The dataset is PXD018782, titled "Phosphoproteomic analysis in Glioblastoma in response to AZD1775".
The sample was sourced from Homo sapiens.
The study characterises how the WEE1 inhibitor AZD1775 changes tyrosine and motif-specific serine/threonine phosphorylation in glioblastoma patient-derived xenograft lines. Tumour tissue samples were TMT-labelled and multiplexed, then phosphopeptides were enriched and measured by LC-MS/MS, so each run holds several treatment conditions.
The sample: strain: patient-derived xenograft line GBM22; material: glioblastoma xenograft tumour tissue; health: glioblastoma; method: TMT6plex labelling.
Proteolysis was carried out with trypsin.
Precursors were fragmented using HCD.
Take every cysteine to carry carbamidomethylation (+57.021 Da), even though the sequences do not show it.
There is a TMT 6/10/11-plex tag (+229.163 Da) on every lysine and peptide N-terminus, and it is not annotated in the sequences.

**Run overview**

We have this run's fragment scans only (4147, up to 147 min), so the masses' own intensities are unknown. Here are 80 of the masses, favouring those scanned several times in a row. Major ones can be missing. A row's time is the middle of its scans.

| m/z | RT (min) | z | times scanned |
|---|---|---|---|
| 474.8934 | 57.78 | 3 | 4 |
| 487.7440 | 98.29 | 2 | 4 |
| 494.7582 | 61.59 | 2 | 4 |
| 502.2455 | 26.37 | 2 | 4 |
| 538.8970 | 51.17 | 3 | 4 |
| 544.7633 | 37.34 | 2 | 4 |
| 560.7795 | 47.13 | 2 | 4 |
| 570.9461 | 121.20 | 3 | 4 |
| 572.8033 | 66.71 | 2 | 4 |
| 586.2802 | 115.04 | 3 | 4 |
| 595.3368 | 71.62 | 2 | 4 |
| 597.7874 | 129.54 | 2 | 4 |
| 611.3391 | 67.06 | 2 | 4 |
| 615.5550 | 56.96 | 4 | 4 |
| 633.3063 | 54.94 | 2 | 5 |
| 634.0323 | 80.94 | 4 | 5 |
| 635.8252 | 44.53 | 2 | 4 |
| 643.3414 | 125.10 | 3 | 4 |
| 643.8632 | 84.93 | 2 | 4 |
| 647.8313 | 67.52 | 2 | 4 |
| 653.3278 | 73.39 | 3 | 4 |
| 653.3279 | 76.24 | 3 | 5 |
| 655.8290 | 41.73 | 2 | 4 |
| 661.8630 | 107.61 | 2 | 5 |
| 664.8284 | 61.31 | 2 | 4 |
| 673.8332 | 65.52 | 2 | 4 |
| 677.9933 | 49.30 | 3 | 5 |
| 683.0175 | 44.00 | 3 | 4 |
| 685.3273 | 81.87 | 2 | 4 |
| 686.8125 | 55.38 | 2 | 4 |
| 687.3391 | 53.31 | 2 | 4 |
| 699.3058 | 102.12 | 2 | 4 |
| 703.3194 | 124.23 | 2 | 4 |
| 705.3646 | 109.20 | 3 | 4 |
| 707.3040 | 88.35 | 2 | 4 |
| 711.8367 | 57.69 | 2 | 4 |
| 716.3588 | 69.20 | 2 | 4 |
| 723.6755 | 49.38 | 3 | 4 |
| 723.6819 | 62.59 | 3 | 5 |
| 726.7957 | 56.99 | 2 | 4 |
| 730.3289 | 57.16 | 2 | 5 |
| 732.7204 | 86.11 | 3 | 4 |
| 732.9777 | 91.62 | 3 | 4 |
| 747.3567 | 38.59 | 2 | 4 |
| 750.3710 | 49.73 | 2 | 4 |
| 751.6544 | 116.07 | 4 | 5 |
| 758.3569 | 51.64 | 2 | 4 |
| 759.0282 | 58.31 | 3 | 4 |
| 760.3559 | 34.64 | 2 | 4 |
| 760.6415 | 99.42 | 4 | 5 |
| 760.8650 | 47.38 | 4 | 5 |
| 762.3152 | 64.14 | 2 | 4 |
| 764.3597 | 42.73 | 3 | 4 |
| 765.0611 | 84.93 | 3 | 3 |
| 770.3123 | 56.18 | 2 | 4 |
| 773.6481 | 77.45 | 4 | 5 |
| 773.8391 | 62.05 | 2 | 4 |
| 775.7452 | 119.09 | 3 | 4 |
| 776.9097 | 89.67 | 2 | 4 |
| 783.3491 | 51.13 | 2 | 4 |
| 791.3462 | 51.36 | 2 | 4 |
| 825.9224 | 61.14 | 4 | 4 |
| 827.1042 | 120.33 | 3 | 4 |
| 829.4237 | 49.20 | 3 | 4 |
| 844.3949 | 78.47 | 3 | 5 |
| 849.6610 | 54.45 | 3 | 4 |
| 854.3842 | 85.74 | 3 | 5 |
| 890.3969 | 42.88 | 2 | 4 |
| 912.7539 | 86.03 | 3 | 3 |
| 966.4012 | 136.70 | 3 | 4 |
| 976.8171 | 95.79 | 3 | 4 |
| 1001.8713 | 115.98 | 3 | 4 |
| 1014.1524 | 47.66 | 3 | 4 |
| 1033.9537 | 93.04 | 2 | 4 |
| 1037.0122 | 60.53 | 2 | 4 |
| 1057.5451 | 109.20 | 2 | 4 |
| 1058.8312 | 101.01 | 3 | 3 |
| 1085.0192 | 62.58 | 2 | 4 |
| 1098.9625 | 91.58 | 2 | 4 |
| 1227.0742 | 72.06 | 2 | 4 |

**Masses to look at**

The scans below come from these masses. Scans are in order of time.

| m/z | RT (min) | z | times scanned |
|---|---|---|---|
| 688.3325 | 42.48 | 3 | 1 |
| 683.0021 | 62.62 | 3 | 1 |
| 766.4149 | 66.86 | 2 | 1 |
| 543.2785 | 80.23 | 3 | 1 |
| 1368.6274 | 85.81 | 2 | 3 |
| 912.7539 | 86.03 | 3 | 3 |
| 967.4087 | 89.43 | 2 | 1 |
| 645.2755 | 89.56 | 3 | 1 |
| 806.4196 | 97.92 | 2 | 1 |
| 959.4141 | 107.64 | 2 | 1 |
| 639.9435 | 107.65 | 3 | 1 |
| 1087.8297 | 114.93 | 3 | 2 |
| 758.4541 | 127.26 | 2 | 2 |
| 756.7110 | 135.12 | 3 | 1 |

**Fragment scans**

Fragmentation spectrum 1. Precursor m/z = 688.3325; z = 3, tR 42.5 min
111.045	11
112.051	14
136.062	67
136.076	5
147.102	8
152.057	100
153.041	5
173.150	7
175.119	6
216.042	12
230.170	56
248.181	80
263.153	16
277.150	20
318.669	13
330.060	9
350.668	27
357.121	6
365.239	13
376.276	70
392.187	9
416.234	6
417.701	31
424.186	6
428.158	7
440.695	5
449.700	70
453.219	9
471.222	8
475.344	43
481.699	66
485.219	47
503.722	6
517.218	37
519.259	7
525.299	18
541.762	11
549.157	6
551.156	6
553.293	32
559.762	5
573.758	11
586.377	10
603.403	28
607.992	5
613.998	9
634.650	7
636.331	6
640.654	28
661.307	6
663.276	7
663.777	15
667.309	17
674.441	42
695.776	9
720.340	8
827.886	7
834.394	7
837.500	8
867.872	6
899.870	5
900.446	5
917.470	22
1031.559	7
Proposed sequence: EGHM[+15.9949]M[+15.9949]DALY[+79.9663]AQVK
Estimated probability: 0.99
Runners-up: n/a
Identified fragments: 136.076: immonium Y | 216.042: immonium Y(ph) | 230.170: cleaved tag | 277.150: b3++ | 350.668: b4++ | 376.276: y1 | 416.234: b2 | 424.186: b5++ | 428.158: int. ALY[+79.9663] | 475.344: y2 | 481.699: b6++ | 517.218: b7++ | 525.299: a3 | 553.293: b3 | 573.758: b8++ | 586.377: y3-NH3 | 603.403: y3 | 636.331: b4-CH4SO | 674.441: y4 | 900.446: y5-NH3 | 917.470: y5

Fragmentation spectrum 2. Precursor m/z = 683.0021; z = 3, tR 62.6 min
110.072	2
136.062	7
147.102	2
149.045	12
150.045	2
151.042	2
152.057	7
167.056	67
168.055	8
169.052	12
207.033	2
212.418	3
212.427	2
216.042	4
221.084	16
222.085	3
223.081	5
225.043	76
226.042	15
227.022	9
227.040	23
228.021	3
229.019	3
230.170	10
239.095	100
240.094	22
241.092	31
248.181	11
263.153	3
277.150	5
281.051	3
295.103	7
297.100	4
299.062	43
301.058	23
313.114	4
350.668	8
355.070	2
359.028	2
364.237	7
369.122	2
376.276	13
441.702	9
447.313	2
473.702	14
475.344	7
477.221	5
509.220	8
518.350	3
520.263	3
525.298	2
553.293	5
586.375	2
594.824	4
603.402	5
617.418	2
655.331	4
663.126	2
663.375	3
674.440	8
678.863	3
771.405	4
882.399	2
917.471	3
Against scan 1, this peptide measures about 15.99 Da lighter. The peaks in common include scan 1's b3, b3++, b4++, y1, y2, y3, y4 and y5. Shifted by that mass, divided by the ion's charge: scan 1's b6++ to 473.702, b7++ to 509.220.
Proposed sequence: EGHM[+15.9949]MDALY[+79.9663]AQVK
Estimated probability: 0.80
Runners-up: EGHMM[+15.9949]DALY[+79.9663]AQVK - 0.05
Too few site-determining ions to place the modification firmly.
Identified fragments under the best match: 110.072: immonium H | 216.042: immonium Y(ph) | 230.170: cleaved tag | 277.150: b3++ | 350.668: b4++ | 376.276: y1 | 473.702: b6++ | 475.344: y2 | 509.220: b7++ | 525.298: a3 | 553.293: b3 | 586.375: y3-NH3 | 603.402: y3 | 674.440: y4 | 882.399: b6-CH4SO | 917.471: y5

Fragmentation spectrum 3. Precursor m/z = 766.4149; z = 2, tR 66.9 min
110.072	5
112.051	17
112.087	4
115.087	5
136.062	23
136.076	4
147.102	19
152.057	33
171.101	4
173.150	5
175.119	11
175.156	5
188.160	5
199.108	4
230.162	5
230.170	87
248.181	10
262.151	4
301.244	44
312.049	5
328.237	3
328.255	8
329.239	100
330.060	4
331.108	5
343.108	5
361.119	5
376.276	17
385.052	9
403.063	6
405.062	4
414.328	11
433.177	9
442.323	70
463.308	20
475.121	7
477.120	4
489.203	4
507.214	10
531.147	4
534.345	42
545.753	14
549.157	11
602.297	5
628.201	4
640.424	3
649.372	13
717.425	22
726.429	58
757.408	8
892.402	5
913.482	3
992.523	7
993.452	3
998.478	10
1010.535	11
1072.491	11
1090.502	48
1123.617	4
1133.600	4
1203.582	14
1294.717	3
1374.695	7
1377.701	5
Proposed sequence: VLPTY[+79.9663]DASK
Estimated probability: 0.99
Runners-up: n/a
Identified fragments: 136.076: immonium Y | 199.108: int. PT | 230.170: cleaved tag | 301.244: a1 | 329.239: b1 | 376.276: y1 | 414.328: a2 | 442.323: b2 | 463.308: y2 | 531.147: int. TY[+79.9663]DA | 534.345: y3 | 545.753: y7++ | 602.297: y8++ | 628.201: int. PTY[+79.9663]DA | 640.424: b4 | 649.372: y4 | 717.425: p-H3PO4++ | 757.408: p-H2O++ | 892.402: y5 | 993.452: y6 | 998.478: b6 | 1072.491: y7-H2O | 1090.502: y7 | 1203.582: y8

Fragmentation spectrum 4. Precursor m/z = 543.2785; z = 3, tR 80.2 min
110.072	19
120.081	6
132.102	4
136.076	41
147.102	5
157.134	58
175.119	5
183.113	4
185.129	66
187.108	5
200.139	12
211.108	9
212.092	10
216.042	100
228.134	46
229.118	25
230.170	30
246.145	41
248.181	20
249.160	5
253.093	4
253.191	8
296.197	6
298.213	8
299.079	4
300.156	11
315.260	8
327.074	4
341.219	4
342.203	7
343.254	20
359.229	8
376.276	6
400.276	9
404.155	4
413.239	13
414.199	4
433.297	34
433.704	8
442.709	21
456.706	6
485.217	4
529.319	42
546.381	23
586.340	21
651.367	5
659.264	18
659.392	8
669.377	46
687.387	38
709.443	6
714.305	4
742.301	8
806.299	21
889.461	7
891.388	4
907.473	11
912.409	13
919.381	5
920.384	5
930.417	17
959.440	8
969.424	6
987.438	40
Proposed sequence: EY[+79.9663]GM[+15.9949]IYLGK
Estimated probability: 0.90
Runners-up: n/a
Identified fragments: 136.076: immonium Y | 216.042: immonium Y(ph) | 230.170: cleaved tag | 376.276: y1 | 433.297: y2 | 546.381: y3 | 659.264: b3 | 709.443: y4 | 742.301: b4-CH4SO | 806.299: b4 | 891.388: a5 | 919.381: b5 | 920.384: b5 isotope

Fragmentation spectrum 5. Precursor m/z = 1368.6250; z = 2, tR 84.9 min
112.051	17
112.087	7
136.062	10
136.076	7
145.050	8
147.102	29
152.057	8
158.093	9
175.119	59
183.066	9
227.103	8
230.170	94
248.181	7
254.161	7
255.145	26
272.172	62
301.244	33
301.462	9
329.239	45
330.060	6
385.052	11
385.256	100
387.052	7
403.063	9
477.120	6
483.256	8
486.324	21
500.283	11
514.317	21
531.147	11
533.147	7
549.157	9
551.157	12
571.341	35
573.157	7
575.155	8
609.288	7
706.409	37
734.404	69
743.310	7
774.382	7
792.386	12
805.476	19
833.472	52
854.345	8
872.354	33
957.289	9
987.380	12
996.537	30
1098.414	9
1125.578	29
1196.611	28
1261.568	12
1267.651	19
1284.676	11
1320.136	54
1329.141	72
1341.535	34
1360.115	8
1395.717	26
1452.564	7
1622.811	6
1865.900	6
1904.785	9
Proposed sequence: VGQGYVYEAAQPEQDEY[+79.9663]DIPR
Estimated probability: 0.99
Runners-up: n/a
Identified fragments: 112.087: immonium R-NH3 | 136.076: immonium Y | 158.093: y1-NH3 | 175.119: y1 | 227.103: int. PE | 230.170: cleaved tag | 254.161: y2-H2O | 255.145: y2-NH3 | 272.172: y2 | 301.244: a1 | 329.239: b1 | 385.256: y3 | 483.256: y4-NH3 | 486.324: a3 | 500.283: y4 | 514.317: b3 | 571.341: b4 | 706.409: a5 | 734.404: b5 | 743.310: y5 | 805.476: a6 | 833.472: b6 | 854.345: y6-H2O | 872.354: y6 | 987.380: y7 | 996.537: b7 | 1098.414: y8-NH3 | 1125.578: b8 | 1196.611: b9 | 1267.651: b10 | 1341.535: y10 | 1360.115: p-NH3++ | 1395.717: b11 | 1452.564: y11-NH3

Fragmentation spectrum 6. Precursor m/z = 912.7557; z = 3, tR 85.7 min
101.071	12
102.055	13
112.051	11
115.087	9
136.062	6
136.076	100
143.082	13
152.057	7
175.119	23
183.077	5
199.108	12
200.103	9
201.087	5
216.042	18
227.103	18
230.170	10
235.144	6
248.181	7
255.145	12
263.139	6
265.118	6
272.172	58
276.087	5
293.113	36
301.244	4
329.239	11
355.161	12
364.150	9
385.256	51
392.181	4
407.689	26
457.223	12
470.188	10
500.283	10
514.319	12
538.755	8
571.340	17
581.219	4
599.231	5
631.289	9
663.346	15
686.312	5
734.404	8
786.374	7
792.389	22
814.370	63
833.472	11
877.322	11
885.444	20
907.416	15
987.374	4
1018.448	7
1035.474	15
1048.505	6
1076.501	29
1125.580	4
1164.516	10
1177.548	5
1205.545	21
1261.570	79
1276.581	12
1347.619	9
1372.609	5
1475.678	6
The same neutral mass as scan 5, in a different charge state. A modification may sit on another residue here, which would move the fragments between the two sites. The peaks in common include scan 5's b1, b3, b4, y1, y2, y3 and y4.
Proposed sequence: VGQGY[+79.9663]VYEAAQPEQDEYDIPR
Estimated probability: 0.95
Runners-up: VGQGYVY[+79.9663]EAAQPEQDEYDIPR - 0.05
Too few site-determining ions to place the modification firmly.
Identified fragments under the best match: 101.071: immonium Q | 102.055: immonium E | 115.087: int. AA-CO | 136.076: immonium Y | 143.082: int. AA | 175.119: y1 | 183.077: int. EA-H2O | 199.108: int. PE-CO | 200.103: int. AQ | 201.087: int. EA | 216.042: immonium Y(ph) | 227.103: int. PE | 230.170: cleaved tag | 235.144: int. VY-CO | 255.145: y2-NH3 | 263.139: int. VY | 265.118: int. YE-CO | 272.172: y2 | 293.113: int. YE | 301.244: a1 | 329.239: b1 | 355.161: int. QPE | 364.150: int. YEA | 385.256: y3 | 392.181: int. VYE | 470.188: int. PEQD | 500.283: y4 | 514.319: b3 | 571.340: b4 | 599.231: int. PEQDE | 631.289: y10++ | 663.346: y5 | 686.312: y11-H2O++ | 786.374: a5 | 792.389: y6 | 814.370: b5 | 907.416: y7 | 1018.448: y8-NH3 | 1035.474: y8 | 1048.505: a7 | 1076.501: b7 | 1164.516: y9 | 1177.548: a8 | 1205.545: b8 | 1261.570: y10 | 1276.581: b9 | 1347.619: b10 | 1372.609: y11-NH3 | 1475.678: b11

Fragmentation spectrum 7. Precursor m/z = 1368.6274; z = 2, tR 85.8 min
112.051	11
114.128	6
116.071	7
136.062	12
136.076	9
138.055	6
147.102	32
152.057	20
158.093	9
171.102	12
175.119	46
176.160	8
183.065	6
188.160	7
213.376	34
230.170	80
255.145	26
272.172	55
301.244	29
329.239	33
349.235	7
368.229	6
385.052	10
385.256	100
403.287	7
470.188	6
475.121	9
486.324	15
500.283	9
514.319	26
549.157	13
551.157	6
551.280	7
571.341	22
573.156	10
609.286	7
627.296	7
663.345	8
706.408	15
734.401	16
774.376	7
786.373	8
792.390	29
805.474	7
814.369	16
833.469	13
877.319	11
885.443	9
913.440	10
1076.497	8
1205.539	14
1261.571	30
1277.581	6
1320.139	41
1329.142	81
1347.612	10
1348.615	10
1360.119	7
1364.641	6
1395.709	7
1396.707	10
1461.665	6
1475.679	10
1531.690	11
The same precursor as scan 5. A modification may sit on another residue here, which would move the fragments between the two sites. Recurring here: scan 5's b3, b4, b5, b6, y1, y2, y3 and y4.
Proposed sequence: VGQGYVY[+79.9663]EAAQPEQDEYDIPR
Estimated probability: 0.70
Runners-up: VGQGY[+79.9663]VYEAAQPEQDEYDIPR - 0.25
Too few site-determining ions to place the modification firmly.
Identified fragments under the best match: 136.076: immonium Y | 158.093: y1-NH3 | 175.119: y1 | 230.170: cleaved tag | 255.145: y2-NH3 | 272.172: y2 | 301.244: a1 | 329.239: b1 | 368.229: y3-NH3 | 385.256: y3 | 470.188: int. PEQD | 486.324: a3 | 500.283: y4 | 514.319: b3 | 571.341: b4 | 663.345: y5 | 706.408: a5 | 734.401: b5 | 774.376: y6-H2O | 792.390: y6 | 805.474: a6 | 833.469: b6 | 1076.497: b7 | 1205.539: b8 | 1261.571: y10 | 1347.612: b10 | 1348.615: b10 isotope | 1360.119: p-NH3++ | 1475.679: b11 | 1531.690: y13

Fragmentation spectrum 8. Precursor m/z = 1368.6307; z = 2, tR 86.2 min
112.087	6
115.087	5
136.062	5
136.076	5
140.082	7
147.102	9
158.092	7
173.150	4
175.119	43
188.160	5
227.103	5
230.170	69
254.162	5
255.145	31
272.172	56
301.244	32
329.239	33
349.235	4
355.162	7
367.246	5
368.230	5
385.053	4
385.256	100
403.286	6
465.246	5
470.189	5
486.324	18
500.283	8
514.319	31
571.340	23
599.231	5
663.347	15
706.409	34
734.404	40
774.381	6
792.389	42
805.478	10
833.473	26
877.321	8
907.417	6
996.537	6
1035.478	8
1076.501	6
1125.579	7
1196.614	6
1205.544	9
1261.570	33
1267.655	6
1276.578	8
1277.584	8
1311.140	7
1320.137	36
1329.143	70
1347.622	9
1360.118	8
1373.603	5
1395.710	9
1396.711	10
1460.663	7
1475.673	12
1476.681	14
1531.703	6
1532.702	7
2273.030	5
The same neutral mass as scan 6, in a different charge state. A modification may sit on another residue here, which would move the fragments between the two sites. Recurring here: scan 6's y2, y3, y4, y5, y6, y7, y8 and y10.
Proposed sequence: VGQGYVY[+79.9663]EAAQPEQDEYDIPR
Estimated probability: 0.99
Runners-up: n/a
Identified fragments: 112.087: immonium R-NH3 | 136.076: immonium Y | 158.092: y1-NH3 | 175.119: y1 | 227.103: int. PE | 230.170: cleaved tag | 254.162: y2-H2O | 255.145: y2-NH3 | 272.172: y2 | 301.244: a1 | 329.239: b1 | 355.162: int. QPE | 367.246: y3-H2O | 368.230: y3-NH3 | 385.256: y3 | 470.189: int. PEQD | 486.324: a3 | 500.283: y4 | 514.319: b3 | 571.340: b4 | 599.231: int. PEQDE | 663.347: y5 | 706.409: a5 | 734.404: b5 | 774.381: y6-H2O | 792.389: y6 | 805.478: a6 | 833.473: b6 | 907.417: y7 | 1035.478: y8 | 1076.501: b7 | 1205.544: b8 | 1261.570: y10 | 1276.578: b9 | 1277.584: b9 isotope | 1347.622: b10 | 1360.118: p-NH3++ | 1460.663: y12 | 1475.673: b11 | 1476.681: b11 isotope | 1531.703: y13 | 1532.702: y13 isotope

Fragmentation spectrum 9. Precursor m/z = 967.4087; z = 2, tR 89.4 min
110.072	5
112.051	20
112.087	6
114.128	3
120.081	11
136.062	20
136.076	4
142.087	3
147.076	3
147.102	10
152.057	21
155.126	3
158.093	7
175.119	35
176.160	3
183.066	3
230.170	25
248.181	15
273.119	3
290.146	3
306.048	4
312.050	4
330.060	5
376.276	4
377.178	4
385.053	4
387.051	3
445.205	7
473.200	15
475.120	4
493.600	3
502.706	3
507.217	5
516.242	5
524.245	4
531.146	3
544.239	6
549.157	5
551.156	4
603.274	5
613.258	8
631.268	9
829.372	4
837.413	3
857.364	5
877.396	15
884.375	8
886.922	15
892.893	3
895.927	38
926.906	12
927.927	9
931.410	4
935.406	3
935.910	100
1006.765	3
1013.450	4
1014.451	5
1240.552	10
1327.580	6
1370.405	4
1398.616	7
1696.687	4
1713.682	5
Proposed sequence: Y[+79.9663]ASPEM[+15.9949]CFVFSDR
Estimated probability: 0.99
Runners-up: n/a
Identified fragments: 112.087: immonium R-NH3 | 120.081: immonium F | 136.076: immonium Y | 158.093: y1-NH3 | 175.119: y1 | 230.170: cleaved tag | 273.119: y2-NH3 | 290.146: y2 | 377.178: y3 | 445.205: a1 | 473.200: b1 | 507.217: y4-NH3 | 516.242: a2 | 524.245: y4 | 544.239: b2 | 603.274: a3 | 613.258: b3-H2O | 631.268: b3 | 829.372: a5 | 857.364: b5 | 935.406: p-CH4SO++ | 1013.450: y8-CH4SO

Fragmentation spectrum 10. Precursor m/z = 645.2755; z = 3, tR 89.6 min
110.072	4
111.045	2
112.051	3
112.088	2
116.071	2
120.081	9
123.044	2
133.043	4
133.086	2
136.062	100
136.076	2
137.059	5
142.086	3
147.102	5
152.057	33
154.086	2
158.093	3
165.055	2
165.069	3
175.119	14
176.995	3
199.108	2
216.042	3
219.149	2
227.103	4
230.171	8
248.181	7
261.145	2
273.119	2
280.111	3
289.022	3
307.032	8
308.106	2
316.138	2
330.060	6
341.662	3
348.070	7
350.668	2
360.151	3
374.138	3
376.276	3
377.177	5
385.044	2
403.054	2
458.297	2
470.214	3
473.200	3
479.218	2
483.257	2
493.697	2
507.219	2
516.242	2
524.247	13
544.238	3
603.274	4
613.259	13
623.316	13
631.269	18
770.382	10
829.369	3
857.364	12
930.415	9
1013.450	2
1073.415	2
Same neutral mass as scan 9, in a different charge state and at about the same time. Shared peaks include that scan's b1, b2, b3, b5, y1, y3 and y4.
Proposed sequence: Y[+79.9663]ASPEM[+15.9949]CFVFSDR
Estimated probability: 0.99
Runners-up: n/a
Identified fragments: 112.088: immonium R-NH3 | 120.081: immonium F | 133.043: immonium C(cam) | 136.076: immonium Y | 158.093: y1-NH3 | 175.119: y1 | 216.042: immonium Y(ph) | 230.171: cleaved tag | 273.119: y2-NH3 | 360.151: y3-NH3 | 374.138: int. PEM[+15.9949] | 377.177: y3 | 473.200: b1 | 507.219: y4-NH3 | 516.242: a2 | 524.247: y4 | 544.238: b2 | 603.274: a3 | 613.259: b3-H2O | 623.316: y5 | 631.269: b3 | 770.382: y6 | 829.369: a5 | 857.364: b5 | 930.415: y7 | 1013.450: y8-CH4SO

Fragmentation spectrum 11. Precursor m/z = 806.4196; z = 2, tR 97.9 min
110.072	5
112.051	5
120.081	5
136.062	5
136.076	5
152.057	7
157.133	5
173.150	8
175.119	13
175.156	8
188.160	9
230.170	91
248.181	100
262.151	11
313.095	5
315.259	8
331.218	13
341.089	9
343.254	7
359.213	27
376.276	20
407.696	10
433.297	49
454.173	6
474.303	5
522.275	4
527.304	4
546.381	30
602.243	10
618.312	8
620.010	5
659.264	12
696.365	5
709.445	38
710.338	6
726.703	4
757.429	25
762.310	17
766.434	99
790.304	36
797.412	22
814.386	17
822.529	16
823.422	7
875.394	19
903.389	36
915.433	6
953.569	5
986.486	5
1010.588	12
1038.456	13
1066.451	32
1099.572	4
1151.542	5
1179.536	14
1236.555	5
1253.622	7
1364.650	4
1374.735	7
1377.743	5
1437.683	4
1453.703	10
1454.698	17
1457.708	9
Compared with scan 4, the neutral mass is about 15.99 Da lighter. Shared peaks include scan 4's b3, y1, y2, y3 and y4. Shifted by that mass: that scan's b4 to 790.304, b5 to 903.389.
Proposed sequence: EY[+79.9663]GMIYLGK
Estimated probability: 0.99
Runners-up: n/a
Identified fragments: 136.076: immonium Y | 230.170: cleaved tag | 331.218: a1 | 359.213: b1 | 376.276: y1 | 433.297: y2 | 546.381: y3 | 602.243: b2 | 659.264: b3 | 709.445: y4 | 757.429: p-H3PO4++ | 762.310: a4 | 790.304: b4 | 797.412: p-H2O++ | 822.529: y5 | 875.394: a5 | 903.389: b5 | 953.569: y6 | 1010.588: y7 | 1038.456: a6 | 1066.451: b6 | 1151.542: a7 | 1179.536: b7 | 1236.555: b8 | 1253.622: y8

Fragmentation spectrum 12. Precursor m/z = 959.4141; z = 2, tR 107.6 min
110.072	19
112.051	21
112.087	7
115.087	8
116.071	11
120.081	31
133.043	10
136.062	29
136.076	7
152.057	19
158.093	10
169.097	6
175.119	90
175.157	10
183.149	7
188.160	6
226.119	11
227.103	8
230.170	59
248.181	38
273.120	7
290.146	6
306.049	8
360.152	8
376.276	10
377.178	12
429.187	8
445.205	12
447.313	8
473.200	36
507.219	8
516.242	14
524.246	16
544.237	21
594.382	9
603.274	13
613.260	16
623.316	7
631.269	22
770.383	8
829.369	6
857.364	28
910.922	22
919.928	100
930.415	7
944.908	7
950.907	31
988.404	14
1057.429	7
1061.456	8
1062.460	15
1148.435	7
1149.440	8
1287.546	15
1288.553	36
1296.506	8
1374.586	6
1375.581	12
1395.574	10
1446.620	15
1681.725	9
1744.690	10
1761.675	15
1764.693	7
Relative to scan 9, this peptide measures about 15.99 Da lighter. Recurring here: that scan's b1, b2, b3, b5, y1, y2, y3 and y4.
Proposed sequence: Y[+79.9663]ASPEMCFVFSDR
Estimated probability: 0.99
Runners-up: n/a
Identified fragments: 112.087: immonium R-NH3 | 120.081: immonium F | 133.043: immonium C(cam) | 136.076: immonium Y | 158.093: y1-NH3 | 175.119: y1 | 227.103: int. PE | 230.170: cleaved tag | 273.120: y2-NH3 | 290.146: y2 | 360.152: y3-NH3 | 377.178: y3 | 445.205: a1 | 473.200: b1 | 507.219: y4-NH3 | 516.242: a2 | 524.246: y4 | 544.237: b2 | 603.274: a3 | 613.260: b3-H2O | 623.316: y5 | 631.269: b3 | 770.383: y6 | 829.369: a5 | 857.364: b5 | 930.415: y7 | 988.404: b6 | 1061.456: y8 | 1148.435: b7 | 1149.440: b7 isotope | 1287.546: y10 | 1374.586: y11

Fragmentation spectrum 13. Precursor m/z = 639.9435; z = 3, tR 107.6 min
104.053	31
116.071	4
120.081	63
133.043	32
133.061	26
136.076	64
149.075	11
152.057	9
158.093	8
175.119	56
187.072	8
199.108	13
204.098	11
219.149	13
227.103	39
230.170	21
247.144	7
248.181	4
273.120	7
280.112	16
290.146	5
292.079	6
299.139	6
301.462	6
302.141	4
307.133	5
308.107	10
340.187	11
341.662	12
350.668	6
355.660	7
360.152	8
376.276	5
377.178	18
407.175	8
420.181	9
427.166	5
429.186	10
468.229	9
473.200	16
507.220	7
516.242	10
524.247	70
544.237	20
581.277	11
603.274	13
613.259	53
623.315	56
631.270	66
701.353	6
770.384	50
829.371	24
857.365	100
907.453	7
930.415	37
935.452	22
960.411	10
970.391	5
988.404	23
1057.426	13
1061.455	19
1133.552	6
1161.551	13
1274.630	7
Same neutral mass as scan 12, in a different charge state and at about the same time. The peaks in common include scan 12's y1, y2, y3, y4, y5, y6, y7 and y8.
Proposed sequence: Y[+79.9663]ASPEMCFVFSDR
Estimated probability: 0.99
Runners-up: n/a
Identified fragments: 104.053: immonium M | 120.081: immonium F | 133.043: immonium C(cam) | 136.076: immonium Y | 158.093: y1-NH3 | 175.119: y1 | 199.108: int. PE-CO | 219.149: int. FV-CO | 227.103: int. PE | 230.170: cleaved tag | 247.144: int. FV | 273.120: y2-NH3 | 280.112: int. CF-CO | 290.146: y2 | 292.079: int. MC | 308.107: int. CF | 360.152: y3-NH3 | 377.178: y3 | 407.175: int. CFV | 473.200: b1 | 507.220: y4-NH3 | 516.242: a2 | 524.247: y4 | 544.237: b2 | 603.274: a3 | 613.259: b3-H2O | 623.315: y5 | 631.270: b3 | 770.384: y6 | 829.371: a5 | 857.365: b5 | 930.415: y7 | 960.411: a6 | 970.391: b6-H2O | 988.404: b6 | 1061.455: y8

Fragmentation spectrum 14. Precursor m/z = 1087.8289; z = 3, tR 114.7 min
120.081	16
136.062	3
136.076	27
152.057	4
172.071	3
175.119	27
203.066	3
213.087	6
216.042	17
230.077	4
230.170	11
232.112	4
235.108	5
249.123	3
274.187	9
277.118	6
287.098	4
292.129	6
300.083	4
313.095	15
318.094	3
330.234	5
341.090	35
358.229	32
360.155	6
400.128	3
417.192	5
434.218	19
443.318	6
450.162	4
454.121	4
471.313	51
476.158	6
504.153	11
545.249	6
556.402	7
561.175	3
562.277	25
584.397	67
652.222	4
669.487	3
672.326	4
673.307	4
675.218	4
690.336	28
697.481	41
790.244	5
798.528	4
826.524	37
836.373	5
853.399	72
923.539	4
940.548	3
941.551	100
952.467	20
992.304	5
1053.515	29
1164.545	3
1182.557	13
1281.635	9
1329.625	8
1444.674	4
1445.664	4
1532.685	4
Proposed sequence: QLIIEDPY[+79.9663]YGNDSDFETVYQQCVR
Estimated probability: 0.85
Runners-up: QLIIEDPYY[+79.9663]GNDSDFETVYQQCVR - 0.10; QLIIEDPYYGNDS[+79.9663]DFETVYQQCVR - 0.05
Too few site-determining ions to place the modification firmly.
Identified fragments under the best match: 120.081: immonium F | 136.076: immonium Y | 172.071: int. GN | 175.119: y1 | 203.066: int. DS | 213.087: int. DP | 216.042: immonium Y(ph) | 230.077: int. ND | 230.170: cleaved tag | 249.123: int. FE-CO | 274.187: y2 | 277.118: int. FE | 287.098: int. GND | 292.129: int. YQ | 300.083: int. DSD-H2O | 313.095: int. PY[+79.9663]-CO | 318.094: int. DSD | 330.234: a1 | 341.090: int. PY[+79.9663] | 358.229: b1 | 417.192: y3-NH3 | 434.218: y3 | 443.318: a2 | 450.162: int. YGND | 471.313: b2 | 504.153: int. PY[+79.9663]Y | 545.249: y4-NH3 | 556.402: a3 | 561.175: int. PY[+79.9663]YG | 562.277: y4 | 584.397: b3 | 669.487: a4 | 673.307: y5-NH3 | 675.218: int. PY[+79.9663]YGN | 690.336: y5 | 697.481: b4 | 790.244: int. PY[+79.9663]YGND | 798.528: a5 | 826.524: b5 | 836.373: y6-NH3 | 853.399: y6 | 923.539: b6-H2O | 941.551: b6 | 952.467: y7 | 1053.515: y8 | 1164.545: y9-H2O | 1182.557: y9 | 1281.635: b8 | 1329.625: y10

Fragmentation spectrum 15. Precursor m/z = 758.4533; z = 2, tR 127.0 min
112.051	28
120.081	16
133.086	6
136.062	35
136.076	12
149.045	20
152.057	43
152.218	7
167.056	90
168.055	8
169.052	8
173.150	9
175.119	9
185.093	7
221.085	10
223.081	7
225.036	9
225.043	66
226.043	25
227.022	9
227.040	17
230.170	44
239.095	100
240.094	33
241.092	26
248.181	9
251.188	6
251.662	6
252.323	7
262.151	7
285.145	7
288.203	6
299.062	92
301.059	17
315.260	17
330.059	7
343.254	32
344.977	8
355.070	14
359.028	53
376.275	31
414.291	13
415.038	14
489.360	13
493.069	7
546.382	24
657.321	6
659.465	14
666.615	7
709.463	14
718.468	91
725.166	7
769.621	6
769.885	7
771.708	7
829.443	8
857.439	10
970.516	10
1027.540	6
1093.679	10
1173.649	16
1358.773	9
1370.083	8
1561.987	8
Proposed sequence: IAY[+79.9663]SLLGLK
Estimated probability: 0.99
Runners-up: n/a
Identified fragments: 136.076: immonium Y | 230.170: cleaved tag | 315.260: a1 | 343.254: b1 | 376.275: y1 | 414.291: b2 | 489.360: y2 | 546.382: y3 | 657.321: b3 | 659.465: y4 | 709.463: p-H3PO4++ | 829.443: a5 | 857.439: b5 | 970.516: b6 | 1027.540: b7 | 1173.649: y8

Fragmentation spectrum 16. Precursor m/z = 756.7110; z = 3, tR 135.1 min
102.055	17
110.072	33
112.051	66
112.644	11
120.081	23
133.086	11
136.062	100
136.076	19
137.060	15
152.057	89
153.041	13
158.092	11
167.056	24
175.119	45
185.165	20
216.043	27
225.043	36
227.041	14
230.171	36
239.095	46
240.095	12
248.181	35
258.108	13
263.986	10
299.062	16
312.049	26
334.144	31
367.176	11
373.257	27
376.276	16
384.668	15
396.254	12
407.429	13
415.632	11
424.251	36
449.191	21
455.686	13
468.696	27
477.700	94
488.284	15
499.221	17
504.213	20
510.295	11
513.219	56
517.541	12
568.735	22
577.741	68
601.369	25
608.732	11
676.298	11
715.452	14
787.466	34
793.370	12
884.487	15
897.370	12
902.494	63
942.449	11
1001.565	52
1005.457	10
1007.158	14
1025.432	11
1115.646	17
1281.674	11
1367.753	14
Proposed sequence: GHY[+79.9663]TEGAELVDSVLDVVR
Estimated probability: 0.99
Runners-up: n/a
Identified fragments: 102.055: immonium E | 110.072: immonium H | 136.076: immonium Y | 158.092: y1-NH3 | 175.119: y1 | 216.043: immonium Y(ph) | 230.171: cleaved tag | 258.108: int. EGA | 334.144: b3++ | 373.257: y3 | 384.668: b4++ | 396.254: a2 | 424.251: b2 | 449.191: b5++ | 468.696: b6-H2O++ | 477.700: b6++ | 488.284: y4 | 504.213: b7-H2O++ | 513.219: b7++ | 568.735: b8-H2O++ | 577.741: b8++ | 601.369: y5 | 787.466: y7 | 884.487: y8-H2O | 897.370: b5 | 902.494: y8 | 1001.565: y9 | 1025.432: b7

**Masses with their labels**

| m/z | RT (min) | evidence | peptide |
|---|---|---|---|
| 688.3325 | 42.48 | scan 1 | EGHM[+15.9949]M[+15.9949]DALY[+79.9663]AQVK |
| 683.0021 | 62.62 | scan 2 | EGHM[+15.9949]MDALY[+79.9663]AQVK (site uncertain) |
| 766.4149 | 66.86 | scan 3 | VLPTY[+79.9663]DASK |
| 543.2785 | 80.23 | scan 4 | EY[+79.9663]GM[+15.9949]IYLGK |
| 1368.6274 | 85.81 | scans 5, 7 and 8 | VGQGYVY[+79.9663]EAAQPEQDEYDIPR |
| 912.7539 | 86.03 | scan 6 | VGQGY[+79.9663]VYEAAQPEQDEYDIPR (site uncertain) |
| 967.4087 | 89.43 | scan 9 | Y[+79.9663]ASPEM[+15.9949]CFVFSDR |
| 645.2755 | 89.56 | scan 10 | Y[+79.9663]ASPEM[+15.9949]CFVFSDR |
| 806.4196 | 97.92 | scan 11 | EY[+79.9663]GMIYLGK |
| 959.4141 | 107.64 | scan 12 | Y[+79.9663]ASPEMCFVFSDR |
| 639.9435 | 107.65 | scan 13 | Y[+79.9663]ASPEMCFVFSDR |
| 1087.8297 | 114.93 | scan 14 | QLIIEDPY[+79.9663]YGNDSDFETVYQQCVR (site uncertain) |
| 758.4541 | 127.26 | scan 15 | IAY[+79.9663]SLLGLK |
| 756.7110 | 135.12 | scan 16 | GHY[+79.9663]TEGAELVDSVLDVVR |